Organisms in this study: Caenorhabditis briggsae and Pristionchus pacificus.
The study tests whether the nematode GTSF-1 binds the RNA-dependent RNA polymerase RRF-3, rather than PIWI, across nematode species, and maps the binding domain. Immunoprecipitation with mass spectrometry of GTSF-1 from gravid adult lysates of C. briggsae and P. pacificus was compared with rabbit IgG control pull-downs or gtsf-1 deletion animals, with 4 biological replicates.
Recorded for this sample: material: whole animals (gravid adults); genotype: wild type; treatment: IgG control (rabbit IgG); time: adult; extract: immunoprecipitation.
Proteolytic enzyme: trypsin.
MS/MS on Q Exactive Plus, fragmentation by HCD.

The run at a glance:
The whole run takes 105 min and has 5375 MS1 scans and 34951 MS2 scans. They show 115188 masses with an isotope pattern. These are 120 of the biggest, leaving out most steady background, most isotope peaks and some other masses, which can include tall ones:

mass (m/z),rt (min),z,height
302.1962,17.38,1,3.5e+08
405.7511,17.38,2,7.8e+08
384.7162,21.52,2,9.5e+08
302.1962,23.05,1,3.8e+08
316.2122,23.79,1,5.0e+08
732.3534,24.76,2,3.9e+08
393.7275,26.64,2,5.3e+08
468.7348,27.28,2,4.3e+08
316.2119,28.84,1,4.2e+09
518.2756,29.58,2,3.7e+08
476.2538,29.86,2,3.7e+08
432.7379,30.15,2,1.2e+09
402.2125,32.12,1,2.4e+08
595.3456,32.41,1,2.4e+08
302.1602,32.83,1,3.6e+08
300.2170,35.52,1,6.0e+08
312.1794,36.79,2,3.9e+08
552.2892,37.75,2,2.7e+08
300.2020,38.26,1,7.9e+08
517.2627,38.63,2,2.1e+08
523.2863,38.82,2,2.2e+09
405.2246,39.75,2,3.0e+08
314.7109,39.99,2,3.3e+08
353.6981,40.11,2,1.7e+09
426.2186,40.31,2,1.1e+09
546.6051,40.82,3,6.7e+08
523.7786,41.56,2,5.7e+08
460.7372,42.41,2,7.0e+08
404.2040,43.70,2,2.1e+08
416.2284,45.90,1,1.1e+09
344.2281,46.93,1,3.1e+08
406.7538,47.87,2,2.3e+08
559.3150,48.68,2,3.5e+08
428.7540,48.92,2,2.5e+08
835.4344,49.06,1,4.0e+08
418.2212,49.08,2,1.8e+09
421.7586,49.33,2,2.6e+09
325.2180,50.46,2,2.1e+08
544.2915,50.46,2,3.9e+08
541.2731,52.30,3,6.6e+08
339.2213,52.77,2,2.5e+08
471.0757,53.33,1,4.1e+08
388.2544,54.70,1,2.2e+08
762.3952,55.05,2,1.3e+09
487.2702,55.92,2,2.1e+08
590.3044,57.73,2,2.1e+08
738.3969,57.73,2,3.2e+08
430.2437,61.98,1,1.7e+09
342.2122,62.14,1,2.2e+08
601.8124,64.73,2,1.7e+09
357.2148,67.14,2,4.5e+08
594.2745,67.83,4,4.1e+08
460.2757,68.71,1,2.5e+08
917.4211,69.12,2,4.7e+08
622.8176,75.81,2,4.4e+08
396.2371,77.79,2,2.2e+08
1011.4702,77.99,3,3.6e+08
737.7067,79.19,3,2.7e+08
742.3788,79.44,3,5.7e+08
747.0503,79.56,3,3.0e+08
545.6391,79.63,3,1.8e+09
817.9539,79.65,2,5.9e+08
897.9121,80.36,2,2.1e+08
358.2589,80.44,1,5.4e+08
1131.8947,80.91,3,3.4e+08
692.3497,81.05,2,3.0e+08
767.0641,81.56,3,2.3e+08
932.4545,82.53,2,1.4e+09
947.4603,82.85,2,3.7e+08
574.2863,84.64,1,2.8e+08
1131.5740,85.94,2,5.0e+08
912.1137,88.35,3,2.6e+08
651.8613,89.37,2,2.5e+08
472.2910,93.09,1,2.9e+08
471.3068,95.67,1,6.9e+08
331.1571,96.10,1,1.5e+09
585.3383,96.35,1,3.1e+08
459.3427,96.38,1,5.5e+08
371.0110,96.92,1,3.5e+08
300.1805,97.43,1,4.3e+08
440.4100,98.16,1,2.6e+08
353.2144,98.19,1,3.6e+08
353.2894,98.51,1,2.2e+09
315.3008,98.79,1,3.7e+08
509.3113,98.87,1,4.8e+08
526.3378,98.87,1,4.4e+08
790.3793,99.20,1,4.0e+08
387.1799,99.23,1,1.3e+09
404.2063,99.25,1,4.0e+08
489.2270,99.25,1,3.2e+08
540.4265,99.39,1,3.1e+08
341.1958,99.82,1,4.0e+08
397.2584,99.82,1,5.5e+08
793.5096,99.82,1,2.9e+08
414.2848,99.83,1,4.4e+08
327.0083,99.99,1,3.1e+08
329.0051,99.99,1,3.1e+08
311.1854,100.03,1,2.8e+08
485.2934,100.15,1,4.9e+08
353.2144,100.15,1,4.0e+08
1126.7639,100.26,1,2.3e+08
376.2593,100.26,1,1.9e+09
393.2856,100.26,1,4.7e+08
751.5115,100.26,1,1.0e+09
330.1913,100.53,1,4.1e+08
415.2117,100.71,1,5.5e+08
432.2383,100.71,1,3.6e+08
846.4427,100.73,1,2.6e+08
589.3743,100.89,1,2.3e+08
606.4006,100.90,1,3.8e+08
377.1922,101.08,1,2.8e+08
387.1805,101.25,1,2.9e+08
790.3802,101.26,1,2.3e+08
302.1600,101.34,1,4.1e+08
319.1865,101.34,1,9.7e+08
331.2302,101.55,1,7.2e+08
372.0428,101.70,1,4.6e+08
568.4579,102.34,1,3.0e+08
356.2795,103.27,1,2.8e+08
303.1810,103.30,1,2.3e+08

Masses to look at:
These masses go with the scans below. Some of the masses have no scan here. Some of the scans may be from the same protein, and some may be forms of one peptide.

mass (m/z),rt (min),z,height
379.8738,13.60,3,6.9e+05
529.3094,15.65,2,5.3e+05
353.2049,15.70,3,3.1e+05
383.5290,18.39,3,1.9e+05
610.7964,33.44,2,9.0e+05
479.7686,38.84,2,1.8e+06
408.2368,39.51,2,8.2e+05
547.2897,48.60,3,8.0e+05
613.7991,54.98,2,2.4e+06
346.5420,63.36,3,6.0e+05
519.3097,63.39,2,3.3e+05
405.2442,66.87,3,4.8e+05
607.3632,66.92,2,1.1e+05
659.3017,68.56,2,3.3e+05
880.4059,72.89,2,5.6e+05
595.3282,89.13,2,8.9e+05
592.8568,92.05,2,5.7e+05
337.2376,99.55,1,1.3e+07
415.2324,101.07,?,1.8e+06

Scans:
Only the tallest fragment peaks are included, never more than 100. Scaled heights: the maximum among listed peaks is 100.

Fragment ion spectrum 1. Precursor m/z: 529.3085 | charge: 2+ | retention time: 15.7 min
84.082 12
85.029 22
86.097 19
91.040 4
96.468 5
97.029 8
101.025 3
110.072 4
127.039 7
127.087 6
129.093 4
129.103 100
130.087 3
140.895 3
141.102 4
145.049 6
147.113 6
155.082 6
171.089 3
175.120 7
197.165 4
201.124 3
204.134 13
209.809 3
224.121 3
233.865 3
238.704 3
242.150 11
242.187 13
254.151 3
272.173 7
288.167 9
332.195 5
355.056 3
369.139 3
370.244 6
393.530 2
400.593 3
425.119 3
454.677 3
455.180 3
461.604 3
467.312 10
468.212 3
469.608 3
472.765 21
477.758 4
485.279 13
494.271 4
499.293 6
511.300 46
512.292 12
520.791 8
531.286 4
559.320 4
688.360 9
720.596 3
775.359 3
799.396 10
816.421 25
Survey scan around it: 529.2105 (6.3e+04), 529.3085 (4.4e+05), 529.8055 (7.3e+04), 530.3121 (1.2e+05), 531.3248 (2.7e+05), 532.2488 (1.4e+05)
Explained peaks: 147.113 -> y1+ | 204.134 -> y2+ | 332.195 -> y3+ | 559.320 -> y5+ | 688.360 -> y6+ | 816.421 -> y7+ | 472.765 -> y8++ | 242.187 -> b2+ | 370.244 -> b3+ | 499.293 -> b4+ | 129.103 -> y1-H2O+ | 130.087 -> y1-NH3+ | 799.396 -> y7-NH3+ | 520.791 -> precursor-NH3++ | 84.082 -> K-NH3 immonium | 86.097 -> L/I immonium
Best match: LKQENIQGK, highly likely

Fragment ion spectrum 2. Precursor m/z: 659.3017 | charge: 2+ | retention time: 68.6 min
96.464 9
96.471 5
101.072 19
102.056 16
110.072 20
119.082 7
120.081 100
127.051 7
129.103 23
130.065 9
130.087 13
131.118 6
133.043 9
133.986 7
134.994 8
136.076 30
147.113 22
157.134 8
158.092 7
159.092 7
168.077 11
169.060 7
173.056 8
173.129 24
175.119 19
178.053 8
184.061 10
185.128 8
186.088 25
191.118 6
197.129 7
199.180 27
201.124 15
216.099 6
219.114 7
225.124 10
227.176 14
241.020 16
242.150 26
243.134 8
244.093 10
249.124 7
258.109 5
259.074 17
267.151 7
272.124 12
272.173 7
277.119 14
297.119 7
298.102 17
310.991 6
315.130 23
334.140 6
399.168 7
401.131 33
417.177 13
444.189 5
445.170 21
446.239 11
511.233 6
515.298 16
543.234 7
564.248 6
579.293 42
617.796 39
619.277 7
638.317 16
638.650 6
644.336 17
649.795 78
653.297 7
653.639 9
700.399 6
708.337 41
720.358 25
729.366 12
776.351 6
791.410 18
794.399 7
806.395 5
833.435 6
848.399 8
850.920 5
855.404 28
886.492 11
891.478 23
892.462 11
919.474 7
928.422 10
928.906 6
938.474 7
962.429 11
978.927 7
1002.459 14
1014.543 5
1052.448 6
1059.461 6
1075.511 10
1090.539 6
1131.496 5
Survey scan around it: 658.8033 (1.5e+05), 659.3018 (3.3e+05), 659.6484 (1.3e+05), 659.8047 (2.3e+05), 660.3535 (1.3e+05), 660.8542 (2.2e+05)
Explained peaks: 175.119 -> y1+ | 579.293 -> y5+ | 708.337 -> y6+ | 855.404 -> y7+ | 1002.459 -> y8+ | 186.088 -> b2+ | 315.130 -> b3+ | 515.298 -> y5-CH4SO+ | 644.336 -> y6-CH4SO+ | 791.410 -> y7-CH4SO+ | 938.474 -> y8-CH4SO+ | 168.077 -> b2-H2O+ | 169.060 -> b2-NH3+ | 297.119 -> b3-H2O+ | 298.102 -> b3-NH3+ | 444.189 -> b4-H2O+ | 445.170 -> b4-NH3+ | 101.072 -> a1+ | 158.092 -> a2+ | 649.795 -> precursor-H2O++ | 334.140 -> int(GEF) | 102.056 -> E immonium | 120.081 -> F immonium
Best match: QGEFFEGSLM[Oxidation]R with an M+1 precursor, almost certain

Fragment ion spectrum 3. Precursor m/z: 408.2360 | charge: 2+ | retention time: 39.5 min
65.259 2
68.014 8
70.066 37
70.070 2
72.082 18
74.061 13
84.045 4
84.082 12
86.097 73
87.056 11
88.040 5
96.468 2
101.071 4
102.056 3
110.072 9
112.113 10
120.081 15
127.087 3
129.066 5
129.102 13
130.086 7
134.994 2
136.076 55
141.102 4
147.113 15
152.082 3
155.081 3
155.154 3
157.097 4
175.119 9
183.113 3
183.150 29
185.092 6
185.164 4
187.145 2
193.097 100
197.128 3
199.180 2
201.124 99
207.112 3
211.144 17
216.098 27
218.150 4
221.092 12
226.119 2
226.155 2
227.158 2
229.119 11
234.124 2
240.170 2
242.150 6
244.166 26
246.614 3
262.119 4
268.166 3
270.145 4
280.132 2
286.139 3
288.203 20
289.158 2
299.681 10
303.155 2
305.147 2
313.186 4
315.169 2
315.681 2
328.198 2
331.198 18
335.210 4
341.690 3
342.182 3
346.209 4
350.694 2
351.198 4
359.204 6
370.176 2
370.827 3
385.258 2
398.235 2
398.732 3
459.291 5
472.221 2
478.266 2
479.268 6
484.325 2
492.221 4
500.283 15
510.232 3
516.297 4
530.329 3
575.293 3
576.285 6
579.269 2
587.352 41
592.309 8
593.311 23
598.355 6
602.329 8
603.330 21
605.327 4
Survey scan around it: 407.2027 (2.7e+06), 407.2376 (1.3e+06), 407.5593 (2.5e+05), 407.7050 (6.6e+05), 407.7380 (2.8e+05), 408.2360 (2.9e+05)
Explained peaks: 147.113 -> y1+ | 218.150 -> y2+ | 346.209 -> y3+ | 459.291 -> y4+ | 530.329 -> y5+ | 587.352 -> y6+ | 229.119 -> b2+ | 286.139 -> b3+ | 129.102 -> y1-H2O+ | 130.086 -> y1-NH3+ | 328.198 -> y3-H2O+ | 88.040 -> a1+ | 201.124 -> a2+ | 242.150 -> int(LGA) | 313.186 -> int(AIQ) | 84.045 -> Q-NH3 immonium | 84.082 -> K-NH3 immonium | 86.097 -> L/I immonium | 101.071 -> Q immonium
Best match: DLGAIQAK, almost certain

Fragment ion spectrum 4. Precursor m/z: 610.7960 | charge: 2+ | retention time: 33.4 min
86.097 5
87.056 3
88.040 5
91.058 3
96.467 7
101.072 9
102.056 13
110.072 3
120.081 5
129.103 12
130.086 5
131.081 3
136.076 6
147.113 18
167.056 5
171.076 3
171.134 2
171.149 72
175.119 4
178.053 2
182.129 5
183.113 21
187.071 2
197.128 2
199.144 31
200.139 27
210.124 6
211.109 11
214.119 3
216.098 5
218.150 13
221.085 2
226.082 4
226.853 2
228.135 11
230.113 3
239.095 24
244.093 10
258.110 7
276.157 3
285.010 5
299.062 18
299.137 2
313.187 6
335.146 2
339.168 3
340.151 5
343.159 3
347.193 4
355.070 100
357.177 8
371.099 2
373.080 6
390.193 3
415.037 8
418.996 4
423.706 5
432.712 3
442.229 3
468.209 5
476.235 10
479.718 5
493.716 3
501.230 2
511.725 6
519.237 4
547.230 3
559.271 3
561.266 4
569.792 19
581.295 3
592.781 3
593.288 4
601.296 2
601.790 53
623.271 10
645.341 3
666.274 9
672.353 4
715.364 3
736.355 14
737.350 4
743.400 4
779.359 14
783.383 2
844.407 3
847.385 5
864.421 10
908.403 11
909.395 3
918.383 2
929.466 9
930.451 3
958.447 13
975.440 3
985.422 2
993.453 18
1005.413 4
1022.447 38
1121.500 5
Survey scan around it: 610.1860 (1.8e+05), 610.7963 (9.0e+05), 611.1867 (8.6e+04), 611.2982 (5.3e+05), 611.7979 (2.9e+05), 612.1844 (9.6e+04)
Explained peaks: 147.113 -> y1+ | 276.157 -> y2+ | 390.193 -> y3+ | 519.237 -> y4+ | 666.274 -> y5+ | 779.359 -> y6+ | 908.403 -> y7+ | 1022.447 -> y8+ | 511.725 -> y8++ | 1121.500 -> y9+ | 561.266 -> y9++ | 199.144 -> b2+ | 313.187 -> b3+ | 442.229 -> b4+ | 129.103 -> y1-H2O+ | 130.086 -> y1-NH3+ | 501.230 -> y4-H2O+ | 715.364 -> y6-CH4SO+ | 844.407 -> y7-CH4SO+ | 958.447 -> y8-CH4SO+ | 1005.413 -> y8-NH3+ | 171.149 -> a2+ | 601.790 -> precursor-H2O++ | 343.159 -> int(VNE) | 86.097 -> L/I immonium | 87.056 -> N immonium | 102.056 -> E immonium
Best match: VVNELM[Oxidation]ENEK, almost certain
Apparently also in the isolation window: QVEQLM[Oxidation]EEAK, charge 2, m/z 610.80; its peaks: 218.150 -> y2+ | 228.135 -> b2+ | 347.193 -> y3+ | 357.177 -> b3+ | 476.235 -> y4+ | 623.271 -> y5+ | 736.355 -> y6+ | 993.453 -> y8+

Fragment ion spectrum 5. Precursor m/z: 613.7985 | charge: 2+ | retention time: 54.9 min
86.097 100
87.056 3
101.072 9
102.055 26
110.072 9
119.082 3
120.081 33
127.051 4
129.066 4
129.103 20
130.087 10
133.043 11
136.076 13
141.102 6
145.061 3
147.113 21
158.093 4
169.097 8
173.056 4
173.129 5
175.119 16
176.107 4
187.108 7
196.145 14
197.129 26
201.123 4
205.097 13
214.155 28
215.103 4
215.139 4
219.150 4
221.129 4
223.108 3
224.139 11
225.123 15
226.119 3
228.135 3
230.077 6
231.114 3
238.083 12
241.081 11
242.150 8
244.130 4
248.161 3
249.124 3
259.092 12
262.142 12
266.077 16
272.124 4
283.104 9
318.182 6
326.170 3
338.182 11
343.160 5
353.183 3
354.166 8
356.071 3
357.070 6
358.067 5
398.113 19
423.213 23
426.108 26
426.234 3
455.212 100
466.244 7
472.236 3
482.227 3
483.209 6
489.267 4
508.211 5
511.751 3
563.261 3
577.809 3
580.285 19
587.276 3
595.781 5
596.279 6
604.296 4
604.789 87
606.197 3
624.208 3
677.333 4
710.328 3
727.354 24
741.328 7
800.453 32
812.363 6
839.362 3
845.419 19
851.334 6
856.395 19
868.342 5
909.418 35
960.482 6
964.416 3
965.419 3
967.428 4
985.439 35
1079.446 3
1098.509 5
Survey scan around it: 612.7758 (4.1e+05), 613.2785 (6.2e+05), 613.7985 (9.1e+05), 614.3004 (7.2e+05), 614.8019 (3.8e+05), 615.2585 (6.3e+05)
Explained peaks: 175.119 -> y1+ | 338.182 -> y2+ | 466.244 -> y3+ | 580.285 -> y4+ | 727.354 -> y5+ | 856.395 -> y6+ | 985.439 -> y7+ | 242.150 -> b2+ | 158.093 -> y1-NH3+ | 563.261 -> y4-NH3+ | 710.328 -> y5-NH3+ | 839.362 -> y6-NH3+ | 967.428 -> y7-H2O+ | 224.139 -> b2-H2O+ | 225.123 -> b2-NH3+ | 353.183 -> b3-H2O+ | 354.166 -> b3-NH3+ | 482.227 -> b4-H2O+ | 483.209 -> b4-NH3+ | 101.072 -> a1+ | 214.155 -> a2+ | 604.789 -> precursor-H2O++ | 241.081 -> int(EE-H2O) | 259.092 -> int(EE) | 86.097 -> L/I immonium | 87.056 -> N immonium | 102.055 -> E immonium | 120.081 -> F immonium | 136.076 -> Y immonium
Best match: QLEEFNQYR, highly likely

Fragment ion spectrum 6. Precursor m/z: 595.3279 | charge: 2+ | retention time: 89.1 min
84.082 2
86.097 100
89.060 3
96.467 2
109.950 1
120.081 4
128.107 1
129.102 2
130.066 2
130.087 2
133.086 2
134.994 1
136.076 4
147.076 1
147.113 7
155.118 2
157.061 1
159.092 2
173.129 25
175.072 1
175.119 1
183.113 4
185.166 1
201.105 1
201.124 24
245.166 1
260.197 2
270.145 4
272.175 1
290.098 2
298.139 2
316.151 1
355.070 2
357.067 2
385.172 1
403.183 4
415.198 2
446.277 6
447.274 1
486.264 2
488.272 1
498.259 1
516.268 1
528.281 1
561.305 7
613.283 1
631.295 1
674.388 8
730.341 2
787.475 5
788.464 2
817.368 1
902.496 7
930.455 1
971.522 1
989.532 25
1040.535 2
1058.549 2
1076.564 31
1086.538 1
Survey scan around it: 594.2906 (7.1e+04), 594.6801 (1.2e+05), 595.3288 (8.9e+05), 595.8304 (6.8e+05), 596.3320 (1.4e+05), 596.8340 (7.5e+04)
Explained peaks: 147.113 -> y1+ | 260.197 -> y2+ | 446.277 -> y3+ | 561.305 -> y4+ | 674.388 -> y5+ | 787.475 -> y6+ | 902.496 -> y7+ | 989.532 -> y8+ | 1076.564 -> y9+ | 201.124 -> b2+ | 403.183 -> b4+ | 516.268 -> b5+ | 930.455 -> b8+ | 129.102 -> y1-H2O+ | 130.087 -> y1-NH3+ | 971.522 -> y8-H2O+ | 486.264 -> y8-H2O++ | 1058.549 -> y9-H2O+ | 183.113 -> b2-H2O+ | 270.145 -> b3-H2O+ | 385.172 -> b4-H2O+ | 498.259 -> b5-H2O+ | 173.129 -> a2+ | 488.272 -> a5+ | 147.076 -> int(SS-CO) | 157.061 -> int(SS-H2O) | 175.072 -> int(SS) | 290.098 -> int(SSD) | 298.139 -> int(SDL-H2O) | 316.151 -> int(SDL) | 415.198 -> int(LDW) | 528.281 -> int(LLDW) | 84.082 -> K-NH3 immonium | 86.097 -> L/I immonium | 159.092 -> W immonium
Best match: ISSDLLDWIK, almost certain

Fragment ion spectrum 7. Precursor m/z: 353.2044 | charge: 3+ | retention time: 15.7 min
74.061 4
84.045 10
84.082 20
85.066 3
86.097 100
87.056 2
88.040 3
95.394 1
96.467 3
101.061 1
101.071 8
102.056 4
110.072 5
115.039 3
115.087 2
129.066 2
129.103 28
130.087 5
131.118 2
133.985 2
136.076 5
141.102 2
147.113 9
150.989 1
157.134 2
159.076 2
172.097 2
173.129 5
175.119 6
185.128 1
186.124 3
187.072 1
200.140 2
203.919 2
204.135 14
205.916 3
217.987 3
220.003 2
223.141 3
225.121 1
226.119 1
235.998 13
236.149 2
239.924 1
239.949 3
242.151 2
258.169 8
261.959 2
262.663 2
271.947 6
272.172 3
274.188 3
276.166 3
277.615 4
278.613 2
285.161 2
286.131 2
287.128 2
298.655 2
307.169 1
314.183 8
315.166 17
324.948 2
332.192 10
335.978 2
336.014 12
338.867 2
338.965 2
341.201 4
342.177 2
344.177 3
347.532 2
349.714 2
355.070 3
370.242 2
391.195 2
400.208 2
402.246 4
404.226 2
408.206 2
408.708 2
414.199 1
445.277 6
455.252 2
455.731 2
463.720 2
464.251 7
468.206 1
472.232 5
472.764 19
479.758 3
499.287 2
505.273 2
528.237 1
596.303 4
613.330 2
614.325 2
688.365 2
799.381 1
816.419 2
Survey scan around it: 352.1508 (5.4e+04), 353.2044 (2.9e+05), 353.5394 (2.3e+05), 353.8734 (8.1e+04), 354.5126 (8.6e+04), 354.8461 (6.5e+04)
The same neutral mass as scan 1, at another charge and at about the same time. Shared peaks include scan 1's b3+, b4+, y1+, y2+, y3+, y6+, y7+ and y8++.
Explained peaks: 147.113 -> y1+ | 74.061 -> y1++ | 204.135 -> y2+ | 332.192 -> y3+ | 445.277 -> y4+ | 223.141 -> y4++ | 688.365 -> y6+ | 816.419 -> y7+ | 408.708 -> y7++ | 472.764 -> y8++ | 370.242 -> b3+ | 499.287 -> b4+ | 613.330 -> b5+ | 307.169 -> b5++ | 129.103 -> y1-H2O+ | 130.087 -> y1-NH3+ | 186.124 -> y2-H2O+ | 314.183 -> y3-H2O+ | 315.166 -> y3-NH3+ | 799.381 -> y7-NH3+ | 400.208 -> y7-NH3++ | 464.251 -> y8-NH3++ | 596.303 -> b5-NH3+ | 298.655 -> b5-NH3++ | 347.532 -> precursor-NH3+++ | 242.151 -> int(IQ) | 84.045 -> E-H2O immonium | 84.082 -> K-NH3 immonium | 86.097 -> L/I immonium | 87.056 -> N immonium | 101.071 -> Q immonium | 102.056 -> E immonium
Best match: LKQENIQGK, almost certain

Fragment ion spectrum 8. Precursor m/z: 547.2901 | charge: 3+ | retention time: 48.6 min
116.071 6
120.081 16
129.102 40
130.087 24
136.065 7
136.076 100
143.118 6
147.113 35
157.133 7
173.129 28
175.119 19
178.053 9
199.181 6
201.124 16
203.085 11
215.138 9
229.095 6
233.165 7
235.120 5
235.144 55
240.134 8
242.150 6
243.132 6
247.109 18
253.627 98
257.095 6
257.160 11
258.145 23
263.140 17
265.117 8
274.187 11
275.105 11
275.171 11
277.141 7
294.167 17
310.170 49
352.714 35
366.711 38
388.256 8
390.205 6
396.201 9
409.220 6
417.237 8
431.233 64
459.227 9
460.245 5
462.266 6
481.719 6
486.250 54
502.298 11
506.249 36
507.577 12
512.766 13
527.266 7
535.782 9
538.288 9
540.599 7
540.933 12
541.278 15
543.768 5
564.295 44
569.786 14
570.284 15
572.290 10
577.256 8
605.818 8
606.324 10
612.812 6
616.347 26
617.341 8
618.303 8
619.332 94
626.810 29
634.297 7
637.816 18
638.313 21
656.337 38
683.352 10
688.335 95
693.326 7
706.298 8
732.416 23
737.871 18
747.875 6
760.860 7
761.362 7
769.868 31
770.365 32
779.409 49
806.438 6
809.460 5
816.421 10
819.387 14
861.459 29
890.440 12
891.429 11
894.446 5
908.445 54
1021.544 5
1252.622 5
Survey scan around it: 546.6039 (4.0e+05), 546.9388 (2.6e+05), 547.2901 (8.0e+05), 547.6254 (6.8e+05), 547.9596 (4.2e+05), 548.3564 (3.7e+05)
Explained peaks: 147.113 -> y1+ | 275.171 -> y2+ | 388.256 -> y3+ | 502.298 -> y4+ | 616.347 -> y5+ | 779.409 -> y6+ | 390.205 -> y6++ | 908.445 -> y7+ | 1021.544 -> y8+ | 294.167 -> b2+ | 506.249 -> b4+ | 253.627 -> b4++ | 619.332 -> b5+ | 310.170 -> b5++ | 732.416 -> b6+ | 366.711 -> b6++ | 861.459 -> b7+ | 431.233 -> b7++ | 512.766 -> b8++ | 569.786 -> b9++ | 1252.622 -> b10+ | 626.810 -> b10++ | 683.352 -> b11++ | 129.102 -> y1-H2O+ | 130.087 -> y1-NH3+ | 257.160 -> y2-H2O+ | 258.145 -> y2-NH3+ | 890.440 -> y7-H2O+ | 891.429 -> y7-NH3+ | 277.141 -> b2-NH3+ | 618.303 -> b10-NH3++ | 215.138 -> int(IE-CO) | 229.095 -> int(NN) | 242.150 -> int(LQ) | 243.132 -> int(IE) | 136.076 -> Y immonium | 570.284 -> b9++ isotope
Best match: HRPDLIEYNNLQK, almost certain

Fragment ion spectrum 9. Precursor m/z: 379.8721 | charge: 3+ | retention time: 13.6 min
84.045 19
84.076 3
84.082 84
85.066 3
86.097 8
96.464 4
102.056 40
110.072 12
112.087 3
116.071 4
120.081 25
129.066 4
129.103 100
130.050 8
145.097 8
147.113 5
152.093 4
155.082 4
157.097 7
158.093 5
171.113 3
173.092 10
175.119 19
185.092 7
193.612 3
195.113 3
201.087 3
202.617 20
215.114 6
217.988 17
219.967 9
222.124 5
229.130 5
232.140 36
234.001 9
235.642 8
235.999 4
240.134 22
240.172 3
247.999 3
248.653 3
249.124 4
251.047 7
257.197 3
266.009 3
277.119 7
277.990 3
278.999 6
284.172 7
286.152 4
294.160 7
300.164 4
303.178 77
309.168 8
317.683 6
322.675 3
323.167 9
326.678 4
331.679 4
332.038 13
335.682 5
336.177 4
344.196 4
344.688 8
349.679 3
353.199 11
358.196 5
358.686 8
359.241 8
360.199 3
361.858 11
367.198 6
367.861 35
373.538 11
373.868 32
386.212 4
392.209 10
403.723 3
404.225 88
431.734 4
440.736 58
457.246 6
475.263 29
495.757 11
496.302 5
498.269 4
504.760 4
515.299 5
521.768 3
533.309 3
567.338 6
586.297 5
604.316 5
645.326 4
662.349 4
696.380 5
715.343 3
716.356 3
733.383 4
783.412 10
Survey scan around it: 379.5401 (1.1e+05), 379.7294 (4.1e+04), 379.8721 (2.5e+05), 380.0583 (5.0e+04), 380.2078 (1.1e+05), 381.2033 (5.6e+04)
Explained peaks: 175.119 -> y1+ | 359.241 -> y3+ | 496.302 -> y4+ | 248.653 -> y4++ | 567.338 -> y5+ | 284.172 -> y5++ | 696.380 -> y6+ | 783.412 -> y7+ | 392.209 -> y7++ | 440.736 -> y8++ | 294.160 -> y8+++ | 158.093 -> y1-NH3+ | 431.734 -> y8-H2O++ | 240.134 -> b2-H2O+ | 102.056 -> a1+ | 373.868 -> precursor-H2O+++ | 84.045 -> E-H2O immonium | 84.082 -> K-NH3 immonium | 86.097 -> L/I immonium | 110.072 -> H immonium | 112.087 -> R-NH3 immonium
Best match: EKPSEAHAIR, almost certain

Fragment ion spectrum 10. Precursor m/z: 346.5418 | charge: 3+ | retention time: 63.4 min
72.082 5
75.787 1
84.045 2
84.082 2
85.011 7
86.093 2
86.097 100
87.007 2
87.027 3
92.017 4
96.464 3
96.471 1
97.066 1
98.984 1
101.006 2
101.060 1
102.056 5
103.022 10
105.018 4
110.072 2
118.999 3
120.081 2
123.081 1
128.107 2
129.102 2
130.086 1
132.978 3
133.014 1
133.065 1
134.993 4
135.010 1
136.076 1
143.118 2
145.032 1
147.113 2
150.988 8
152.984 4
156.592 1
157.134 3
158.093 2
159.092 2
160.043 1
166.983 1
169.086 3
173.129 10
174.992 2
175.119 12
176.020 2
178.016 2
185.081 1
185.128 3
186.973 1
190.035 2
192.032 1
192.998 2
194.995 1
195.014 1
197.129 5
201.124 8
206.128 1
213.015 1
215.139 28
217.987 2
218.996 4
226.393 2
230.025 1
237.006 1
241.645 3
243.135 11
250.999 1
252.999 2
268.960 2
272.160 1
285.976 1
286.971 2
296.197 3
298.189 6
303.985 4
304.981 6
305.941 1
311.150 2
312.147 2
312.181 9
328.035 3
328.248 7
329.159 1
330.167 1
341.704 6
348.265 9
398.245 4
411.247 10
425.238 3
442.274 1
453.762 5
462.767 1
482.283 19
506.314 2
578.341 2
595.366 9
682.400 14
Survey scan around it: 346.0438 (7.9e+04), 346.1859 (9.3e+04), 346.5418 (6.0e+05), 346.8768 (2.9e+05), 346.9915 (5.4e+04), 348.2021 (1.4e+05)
Explained peaks: 175.119 -> y1+ | 312.181 -> y2+ | 156.592 -> y2++ | 411.247 -> y3+ | 206.128 -> y3++ | 482.283 -> y4+ | 241.645 -> y4++ | 595.366 -> y5+ | 298.189 -> y5++ | 682.400 -> y6+ | 341.704 -> y6++ | 398.245 -> y7++ | 462.767 -> y8++ | 243.135 -> b2+ | 158.093 -> y1-NH3+ | 578.341 -> y5-NH3+ | 453.762 -> y8-H2O++ | 425.238 -> b4-H2O+ | 215.139 -> a2+ | 157.134 -> int(LA-CO) | 173.129 -> int(LS-CO) | 185.128 -> int(LA) | 201.124 -> int(LS) | 272.160 -> int(SLA) | 330.167 -> int(ELS) | 72.082 -> V immonium | 84.045 -> E-H2O immonium | 86.097 -> L/I immonium | 102.056 -> E immonium | 110.072 -> H immonium
Best match: LELSLAVHR, almost certain

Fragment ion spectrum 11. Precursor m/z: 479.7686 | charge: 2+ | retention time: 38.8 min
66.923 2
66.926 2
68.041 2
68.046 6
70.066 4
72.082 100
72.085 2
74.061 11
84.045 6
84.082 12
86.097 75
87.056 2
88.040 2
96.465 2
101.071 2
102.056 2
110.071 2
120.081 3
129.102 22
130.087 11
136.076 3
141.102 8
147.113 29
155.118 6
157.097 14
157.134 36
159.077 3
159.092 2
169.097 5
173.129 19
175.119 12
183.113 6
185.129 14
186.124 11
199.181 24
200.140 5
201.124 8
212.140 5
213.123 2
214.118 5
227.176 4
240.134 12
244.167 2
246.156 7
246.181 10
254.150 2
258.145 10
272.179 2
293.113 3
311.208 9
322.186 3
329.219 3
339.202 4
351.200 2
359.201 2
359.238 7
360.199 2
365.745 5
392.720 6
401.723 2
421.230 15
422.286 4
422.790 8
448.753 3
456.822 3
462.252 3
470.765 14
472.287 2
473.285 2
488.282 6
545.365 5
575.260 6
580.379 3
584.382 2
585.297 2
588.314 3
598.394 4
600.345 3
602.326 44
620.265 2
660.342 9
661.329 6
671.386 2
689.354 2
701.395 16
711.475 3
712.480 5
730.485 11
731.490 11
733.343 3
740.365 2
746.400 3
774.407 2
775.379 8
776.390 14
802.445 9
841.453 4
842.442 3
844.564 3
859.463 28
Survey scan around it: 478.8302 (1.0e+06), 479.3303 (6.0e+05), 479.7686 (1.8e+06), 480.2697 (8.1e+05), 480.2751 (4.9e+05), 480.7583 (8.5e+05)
Explained peaks: 175.119 -> y1+ | 246.156 -> y2+ | 359.238 -> y3+ | 488.282 -> y4+ | 602.326 -> y5+ | 701.395 -> y6+ | 351.200 -> y6++ | 802.445 -> y7+ | 401.723 -> y7++ | 859.463 -> y8+ | 157.097 -> b2+ | 258.145 -> b3+ | 585.297 -> y5-NH3+ | 392.720 -> y7-H2O++ | 841.453 -> y8-H2O+ | 842.442 -> y8-NH3+ | 421.230 -> y8-H2O++ | 240.134 -> b3-H2O+ | 339.202 -> b4-H2O+ | 129.102 -> a2+ | 470.765 -> precursor-H2O++ | 157.134 -> int(LA-CO) | 159.077 -> int(GT) | 173.129 -> int(TV-CO) | 183.113 -> int(TV-H2O) | 185.129 -> int(LA) | 186.124 -> int(VN-CO) | 201.124 -> int(TV) | 214.118 -> int(VN) | 72.082 -> V immonium | 74.061 -> T immonium | 84.045 -> E-H2O immonium | 86.097 -> L/I immonium | 87.056 -> N immonium | 102.056 -> E immonium
Best match: VGTVNELAR, almost certain

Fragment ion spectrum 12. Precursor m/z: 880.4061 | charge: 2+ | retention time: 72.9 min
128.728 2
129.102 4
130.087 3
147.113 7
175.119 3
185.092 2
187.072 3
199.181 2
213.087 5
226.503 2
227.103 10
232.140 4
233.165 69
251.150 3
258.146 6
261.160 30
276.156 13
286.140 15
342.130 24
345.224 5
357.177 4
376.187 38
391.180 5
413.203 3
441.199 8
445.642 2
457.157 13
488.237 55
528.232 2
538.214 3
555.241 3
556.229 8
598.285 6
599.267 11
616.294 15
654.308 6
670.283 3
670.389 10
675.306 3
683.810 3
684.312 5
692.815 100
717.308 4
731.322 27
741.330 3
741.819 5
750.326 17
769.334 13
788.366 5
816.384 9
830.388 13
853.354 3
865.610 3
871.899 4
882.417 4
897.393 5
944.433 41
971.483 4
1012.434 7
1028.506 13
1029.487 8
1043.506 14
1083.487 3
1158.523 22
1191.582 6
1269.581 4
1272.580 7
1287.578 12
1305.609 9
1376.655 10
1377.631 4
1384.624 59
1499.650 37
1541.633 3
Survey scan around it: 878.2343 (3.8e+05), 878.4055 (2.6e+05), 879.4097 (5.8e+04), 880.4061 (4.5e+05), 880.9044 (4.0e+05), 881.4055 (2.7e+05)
Explained peaks: 147.113 -> y1+ | 276.156 -> y2+ | 391.180 -> y3+ | 488.237 -> y4+ | 616.294 -> y5+ | 731.322 -> y6+ | 830.388 -> y7+ | 944.433 -> y8+ | 1043.506 -> y9+ | 1158.523 -> y10+ | 1287.578 -> y11+ | 1384.624 -> y12+ | 692.815 -> y12++ | 1499.650 -> y13+ | 750.326 -> y13++ | 261.160 -> b2+ | 376.187 -> b3+ | 717.308 -> b6+ | 816.384 -> b7+ | 1029.487 -> b9+ | 1272.580 -> b11+ | 129.102 -> y1-H2O+ | 130.087 -> y1-NH3+ | 258.146 -> y2-H2O+ | 598.285 -> y5-H2O+ | 599.267 -> y5-NH3+ | 683.810 -> y12-H2O++ | 741.330 -> y13-H2O++ | 741.819 -> y13-NH3++ | 233.165 -> a2+ | 871.899 -> precursor-NH3++ | 185.092 -> int(DP-CO) | 213.087 -> int(DP) | 227.103 -> int(PE) | 342.130 -> int(DPE) | 441.199 -> int(PEDV) | 457.157 -> int(DPED) | 555.241 -> int(PEDVN) | 654.308 -> int(PEDVNV) | 684.312 -> y12-H2O++ isotope
Best match: FLDPEDVNVDQPDEK, almost certain

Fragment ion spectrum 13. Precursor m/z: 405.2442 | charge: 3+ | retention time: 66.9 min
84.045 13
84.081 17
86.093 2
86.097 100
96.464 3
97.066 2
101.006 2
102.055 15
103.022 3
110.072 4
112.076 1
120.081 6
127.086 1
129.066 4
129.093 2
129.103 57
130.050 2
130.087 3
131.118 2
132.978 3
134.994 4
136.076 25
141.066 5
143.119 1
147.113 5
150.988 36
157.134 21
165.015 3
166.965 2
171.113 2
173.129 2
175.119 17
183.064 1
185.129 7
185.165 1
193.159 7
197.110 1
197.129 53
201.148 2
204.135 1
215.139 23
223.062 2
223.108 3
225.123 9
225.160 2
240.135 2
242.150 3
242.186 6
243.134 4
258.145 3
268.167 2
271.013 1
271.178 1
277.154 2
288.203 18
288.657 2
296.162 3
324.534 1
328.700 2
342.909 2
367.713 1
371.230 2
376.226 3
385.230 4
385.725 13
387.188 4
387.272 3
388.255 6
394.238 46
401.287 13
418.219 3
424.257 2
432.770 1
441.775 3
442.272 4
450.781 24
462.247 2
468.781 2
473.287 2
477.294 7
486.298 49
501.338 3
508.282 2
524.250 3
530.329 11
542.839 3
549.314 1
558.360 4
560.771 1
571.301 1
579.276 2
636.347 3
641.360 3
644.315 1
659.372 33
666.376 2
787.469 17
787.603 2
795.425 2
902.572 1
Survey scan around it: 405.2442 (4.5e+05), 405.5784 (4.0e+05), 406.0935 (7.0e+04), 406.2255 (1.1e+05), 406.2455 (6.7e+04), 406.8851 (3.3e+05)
Explained peaks: 175.119 -> y1+ | 288.203 -> y2+ | 401.287 -> y3+ | 201.148 -> y3++ | 530.329 -> y4+ | 659.372 -> y5+ | 787.469 -> y6+ | 394.238 -> y6++ | 450.781 -> y7++ | 486.298 -> y8++ | 324.534 -> y8+++ | 542.839 -> y9++ | 243.134 -> b2+ | 271.178 -> y2-NH3+ | 641.360 -> y5-H2O+ | 385.230 -> y6-H2O++ | 385.725 -> y6-NH3++ | 441.775 -> y7-H2O++ | 477.294 -> y8-H2O++ | 225.123 -> b2-H2O+ | 296.162 -> b3-H2O+ | 795.425 -> b7-H2O+ | 102.055 -> a1+ | 215.139 -> a2+ | 157.134 -> int(LA-CO) | 185.129 -> int(LA) | 240.135 -> int(KE-H2O) | 242.186 -> int(LK) | 258.145 -> int(KE) | 371.230 -> int(LKE) | 387.188 -> int(KEE) | 84.045 -> E-H2O immonium | 84.081 -> K-NH3 immonium | 86.097 -> L/I immonium
Best match: ELALKEELIR, almost certain

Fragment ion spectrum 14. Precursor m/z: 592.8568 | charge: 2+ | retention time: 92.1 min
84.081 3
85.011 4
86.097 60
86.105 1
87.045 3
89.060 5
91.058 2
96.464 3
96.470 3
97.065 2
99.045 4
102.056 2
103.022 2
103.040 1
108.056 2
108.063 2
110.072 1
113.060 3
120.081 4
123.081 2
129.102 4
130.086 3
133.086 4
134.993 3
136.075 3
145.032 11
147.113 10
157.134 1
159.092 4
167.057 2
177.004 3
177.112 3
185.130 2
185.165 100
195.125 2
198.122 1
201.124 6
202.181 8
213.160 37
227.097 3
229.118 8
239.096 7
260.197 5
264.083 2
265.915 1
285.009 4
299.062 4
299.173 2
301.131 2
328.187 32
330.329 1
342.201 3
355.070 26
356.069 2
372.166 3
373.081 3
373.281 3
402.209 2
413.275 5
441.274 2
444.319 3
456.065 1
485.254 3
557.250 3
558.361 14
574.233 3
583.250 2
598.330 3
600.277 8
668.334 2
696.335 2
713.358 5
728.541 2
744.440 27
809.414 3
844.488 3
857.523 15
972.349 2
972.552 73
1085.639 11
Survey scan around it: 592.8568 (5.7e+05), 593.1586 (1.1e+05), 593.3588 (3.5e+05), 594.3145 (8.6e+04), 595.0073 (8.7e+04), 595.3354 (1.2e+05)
Explained peaks: 147.113 -> y1+ | 260.197 -> y2+ | 373.281 -> y3+ | 444.319 -> y4+ | 558.361 -> y5+ | 744.440 -> y6+ | 857.523 -> y7+ | 972.552 -> y8+ | 1085.639 -> y9+ | 213.160 -> b2+ | 328.187 -> b3+ | 441.274 -> b4+ | 129.102 -> y1-H2O+ | 130.086 -> y1-NH3+ | 185.165 -> a2+ | 413.275 -> a4+ | 157.134 -> int(AL-CO) | 185.130 -> int(AL) | 201.124 -> int(LD-CO) | 229.118 -> int(LD) | 299.173 -> int(NAL) | 301.131 -> int(WN) | 342.201 -> int(LDL) | 372.166 -> int(WNA) | 485.254 -> int(LWNA) | 84.081 -> K-NH3 immonium | 86.097 -> L/I immonium | 159.092 -> W immonium
Best match: VLDLWNALLK, almost certain

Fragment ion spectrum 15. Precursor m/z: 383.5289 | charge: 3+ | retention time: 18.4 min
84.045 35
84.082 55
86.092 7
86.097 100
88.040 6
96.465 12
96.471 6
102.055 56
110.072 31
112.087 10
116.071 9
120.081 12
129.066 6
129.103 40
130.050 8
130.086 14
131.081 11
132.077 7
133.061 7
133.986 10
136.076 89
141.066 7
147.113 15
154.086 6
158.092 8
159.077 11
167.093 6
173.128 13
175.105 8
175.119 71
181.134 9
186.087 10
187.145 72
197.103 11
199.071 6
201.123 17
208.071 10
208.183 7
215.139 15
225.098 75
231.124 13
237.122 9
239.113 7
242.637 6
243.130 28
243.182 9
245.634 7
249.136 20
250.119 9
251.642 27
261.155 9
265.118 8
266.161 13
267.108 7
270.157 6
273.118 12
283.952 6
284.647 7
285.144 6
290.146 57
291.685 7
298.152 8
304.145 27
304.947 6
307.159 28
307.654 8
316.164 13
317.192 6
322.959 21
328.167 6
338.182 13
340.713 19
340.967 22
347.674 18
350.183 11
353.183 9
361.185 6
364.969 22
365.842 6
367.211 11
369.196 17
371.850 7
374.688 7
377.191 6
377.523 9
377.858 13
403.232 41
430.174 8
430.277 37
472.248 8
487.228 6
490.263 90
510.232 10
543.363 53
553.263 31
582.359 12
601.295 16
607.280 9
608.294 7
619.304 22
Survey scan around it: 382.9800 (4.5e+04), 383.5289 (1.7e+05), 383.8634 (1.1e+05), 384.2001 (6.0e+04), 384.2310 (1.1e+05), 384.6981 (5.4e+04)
Explained peaks: 175.119 -> y1+ | 290.146 -> y2+ | 403.232 -> y3+ | 490.263 -> y4+ | 245.634 -> y4++ | 619.304 -> y5+ | 266.161 -> b2+ | 367.211 -> b3+ | 158.092 -> y1-NH3+ | 273.118 -> y2-NH3+ | 472.248 -> y4-H2O+ | 237.122 -> y4-NH3++ | 601.295 -> y5-H2O+ | 249.136 -> b2-NH3+ | 350.183 -> b3-NH3+ | 175.105 -> b3-H2O++ | 377.523 -> precursor-H2O+++ | 84.045 -> E-H2O immonium | 84.082 -> K-NH3 immonium | 86.097 -> L/I immonium | 88.040 -> D immonium | 102.055 -> E immonium | 110.072 -> H immonium | 112.087 -> R-NH3 immonium | 136.076 -> Y immonium
Best match: KHTYESLDR, almost certain

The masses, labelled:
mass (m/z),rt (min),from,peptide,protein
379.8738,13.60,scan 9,EKPSEAHAIR,Spectrin beta chain (A0A2A6C9F7)
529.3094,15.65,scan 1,LKQENIQGK,Spectrin beta chain (A0A2A6C9F7)
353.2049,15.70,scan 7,LKQENIQGK,Spectrin beta chain (A0A2A6C9F7)
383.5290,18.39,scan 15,KHTYESLDR,Spectrin beta chain (A0A2A6C9F7)
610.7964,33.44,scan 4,VVNELM[Oxidation]ENEK,Spectrin beta chain (A0A2A6C9F7)
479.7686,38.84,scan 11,VGTVNELAR,Spectrin beta chain (A0A2A6C9F7)
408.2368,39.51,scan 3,DLGAIQAK,Spectrin beta chain (A0A2A6C9F7)
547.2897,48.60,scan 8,HRPDLIEYNNLQK,Spectrin beta chain (A0A2A6C9F7)
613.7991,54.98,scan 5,QLEEFNQYR,Spectrin beta chain (A0A2A6C9F7)
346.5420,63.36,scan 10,LELSLAVHR,Spectrin beta chain (A0A2A6C9F7)
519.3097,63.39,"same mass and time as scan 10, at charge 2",LELSLAVHR,Spectrin beta chain (A0A2A6C9F7)
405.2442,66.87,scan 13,ELALKEELIR,Spectrin beta chain (A0A2A6C9F7)
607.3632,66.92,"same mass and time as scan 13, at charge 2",ELALKEELIR,Spectrin beta chain (A0A2A6C9F7)
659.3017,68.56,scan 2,QGEFFEGSLM[Oxidation]R with an M+1 precursor,Spectrin beta chain (A0A2A6C9F7)
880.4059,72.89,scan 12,FLDPEDVNVDQPDEK,Spectrin beta chain (A0A2A6C9F7)
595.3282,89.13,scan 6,ISSDLLDWIK,Spectrin beta chain (A0A2A6C9F7)
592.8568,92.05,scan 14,VLDLWNALLK,Spectrin beta chain (A0A2A6C9F7)
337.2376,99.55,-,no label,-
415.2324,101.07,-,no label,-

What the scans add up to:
- Scans 1, 2, 3, 4, 5, 6, 7, 8, 9, 10, 11, 12, 13, 14 and 15: 14 peptides of Spectrin beta chain (WBGene00096016, A0A2A6C9F7, Pristionchus pacificus). These scans cover residues 193-205, 228-242, 258-266, 271-280, 288-297, 318-326, 385-394, 484-493, 502-510, 887-895, 986-993, 1007-1016 and 2177-2196 of its 2321 residues.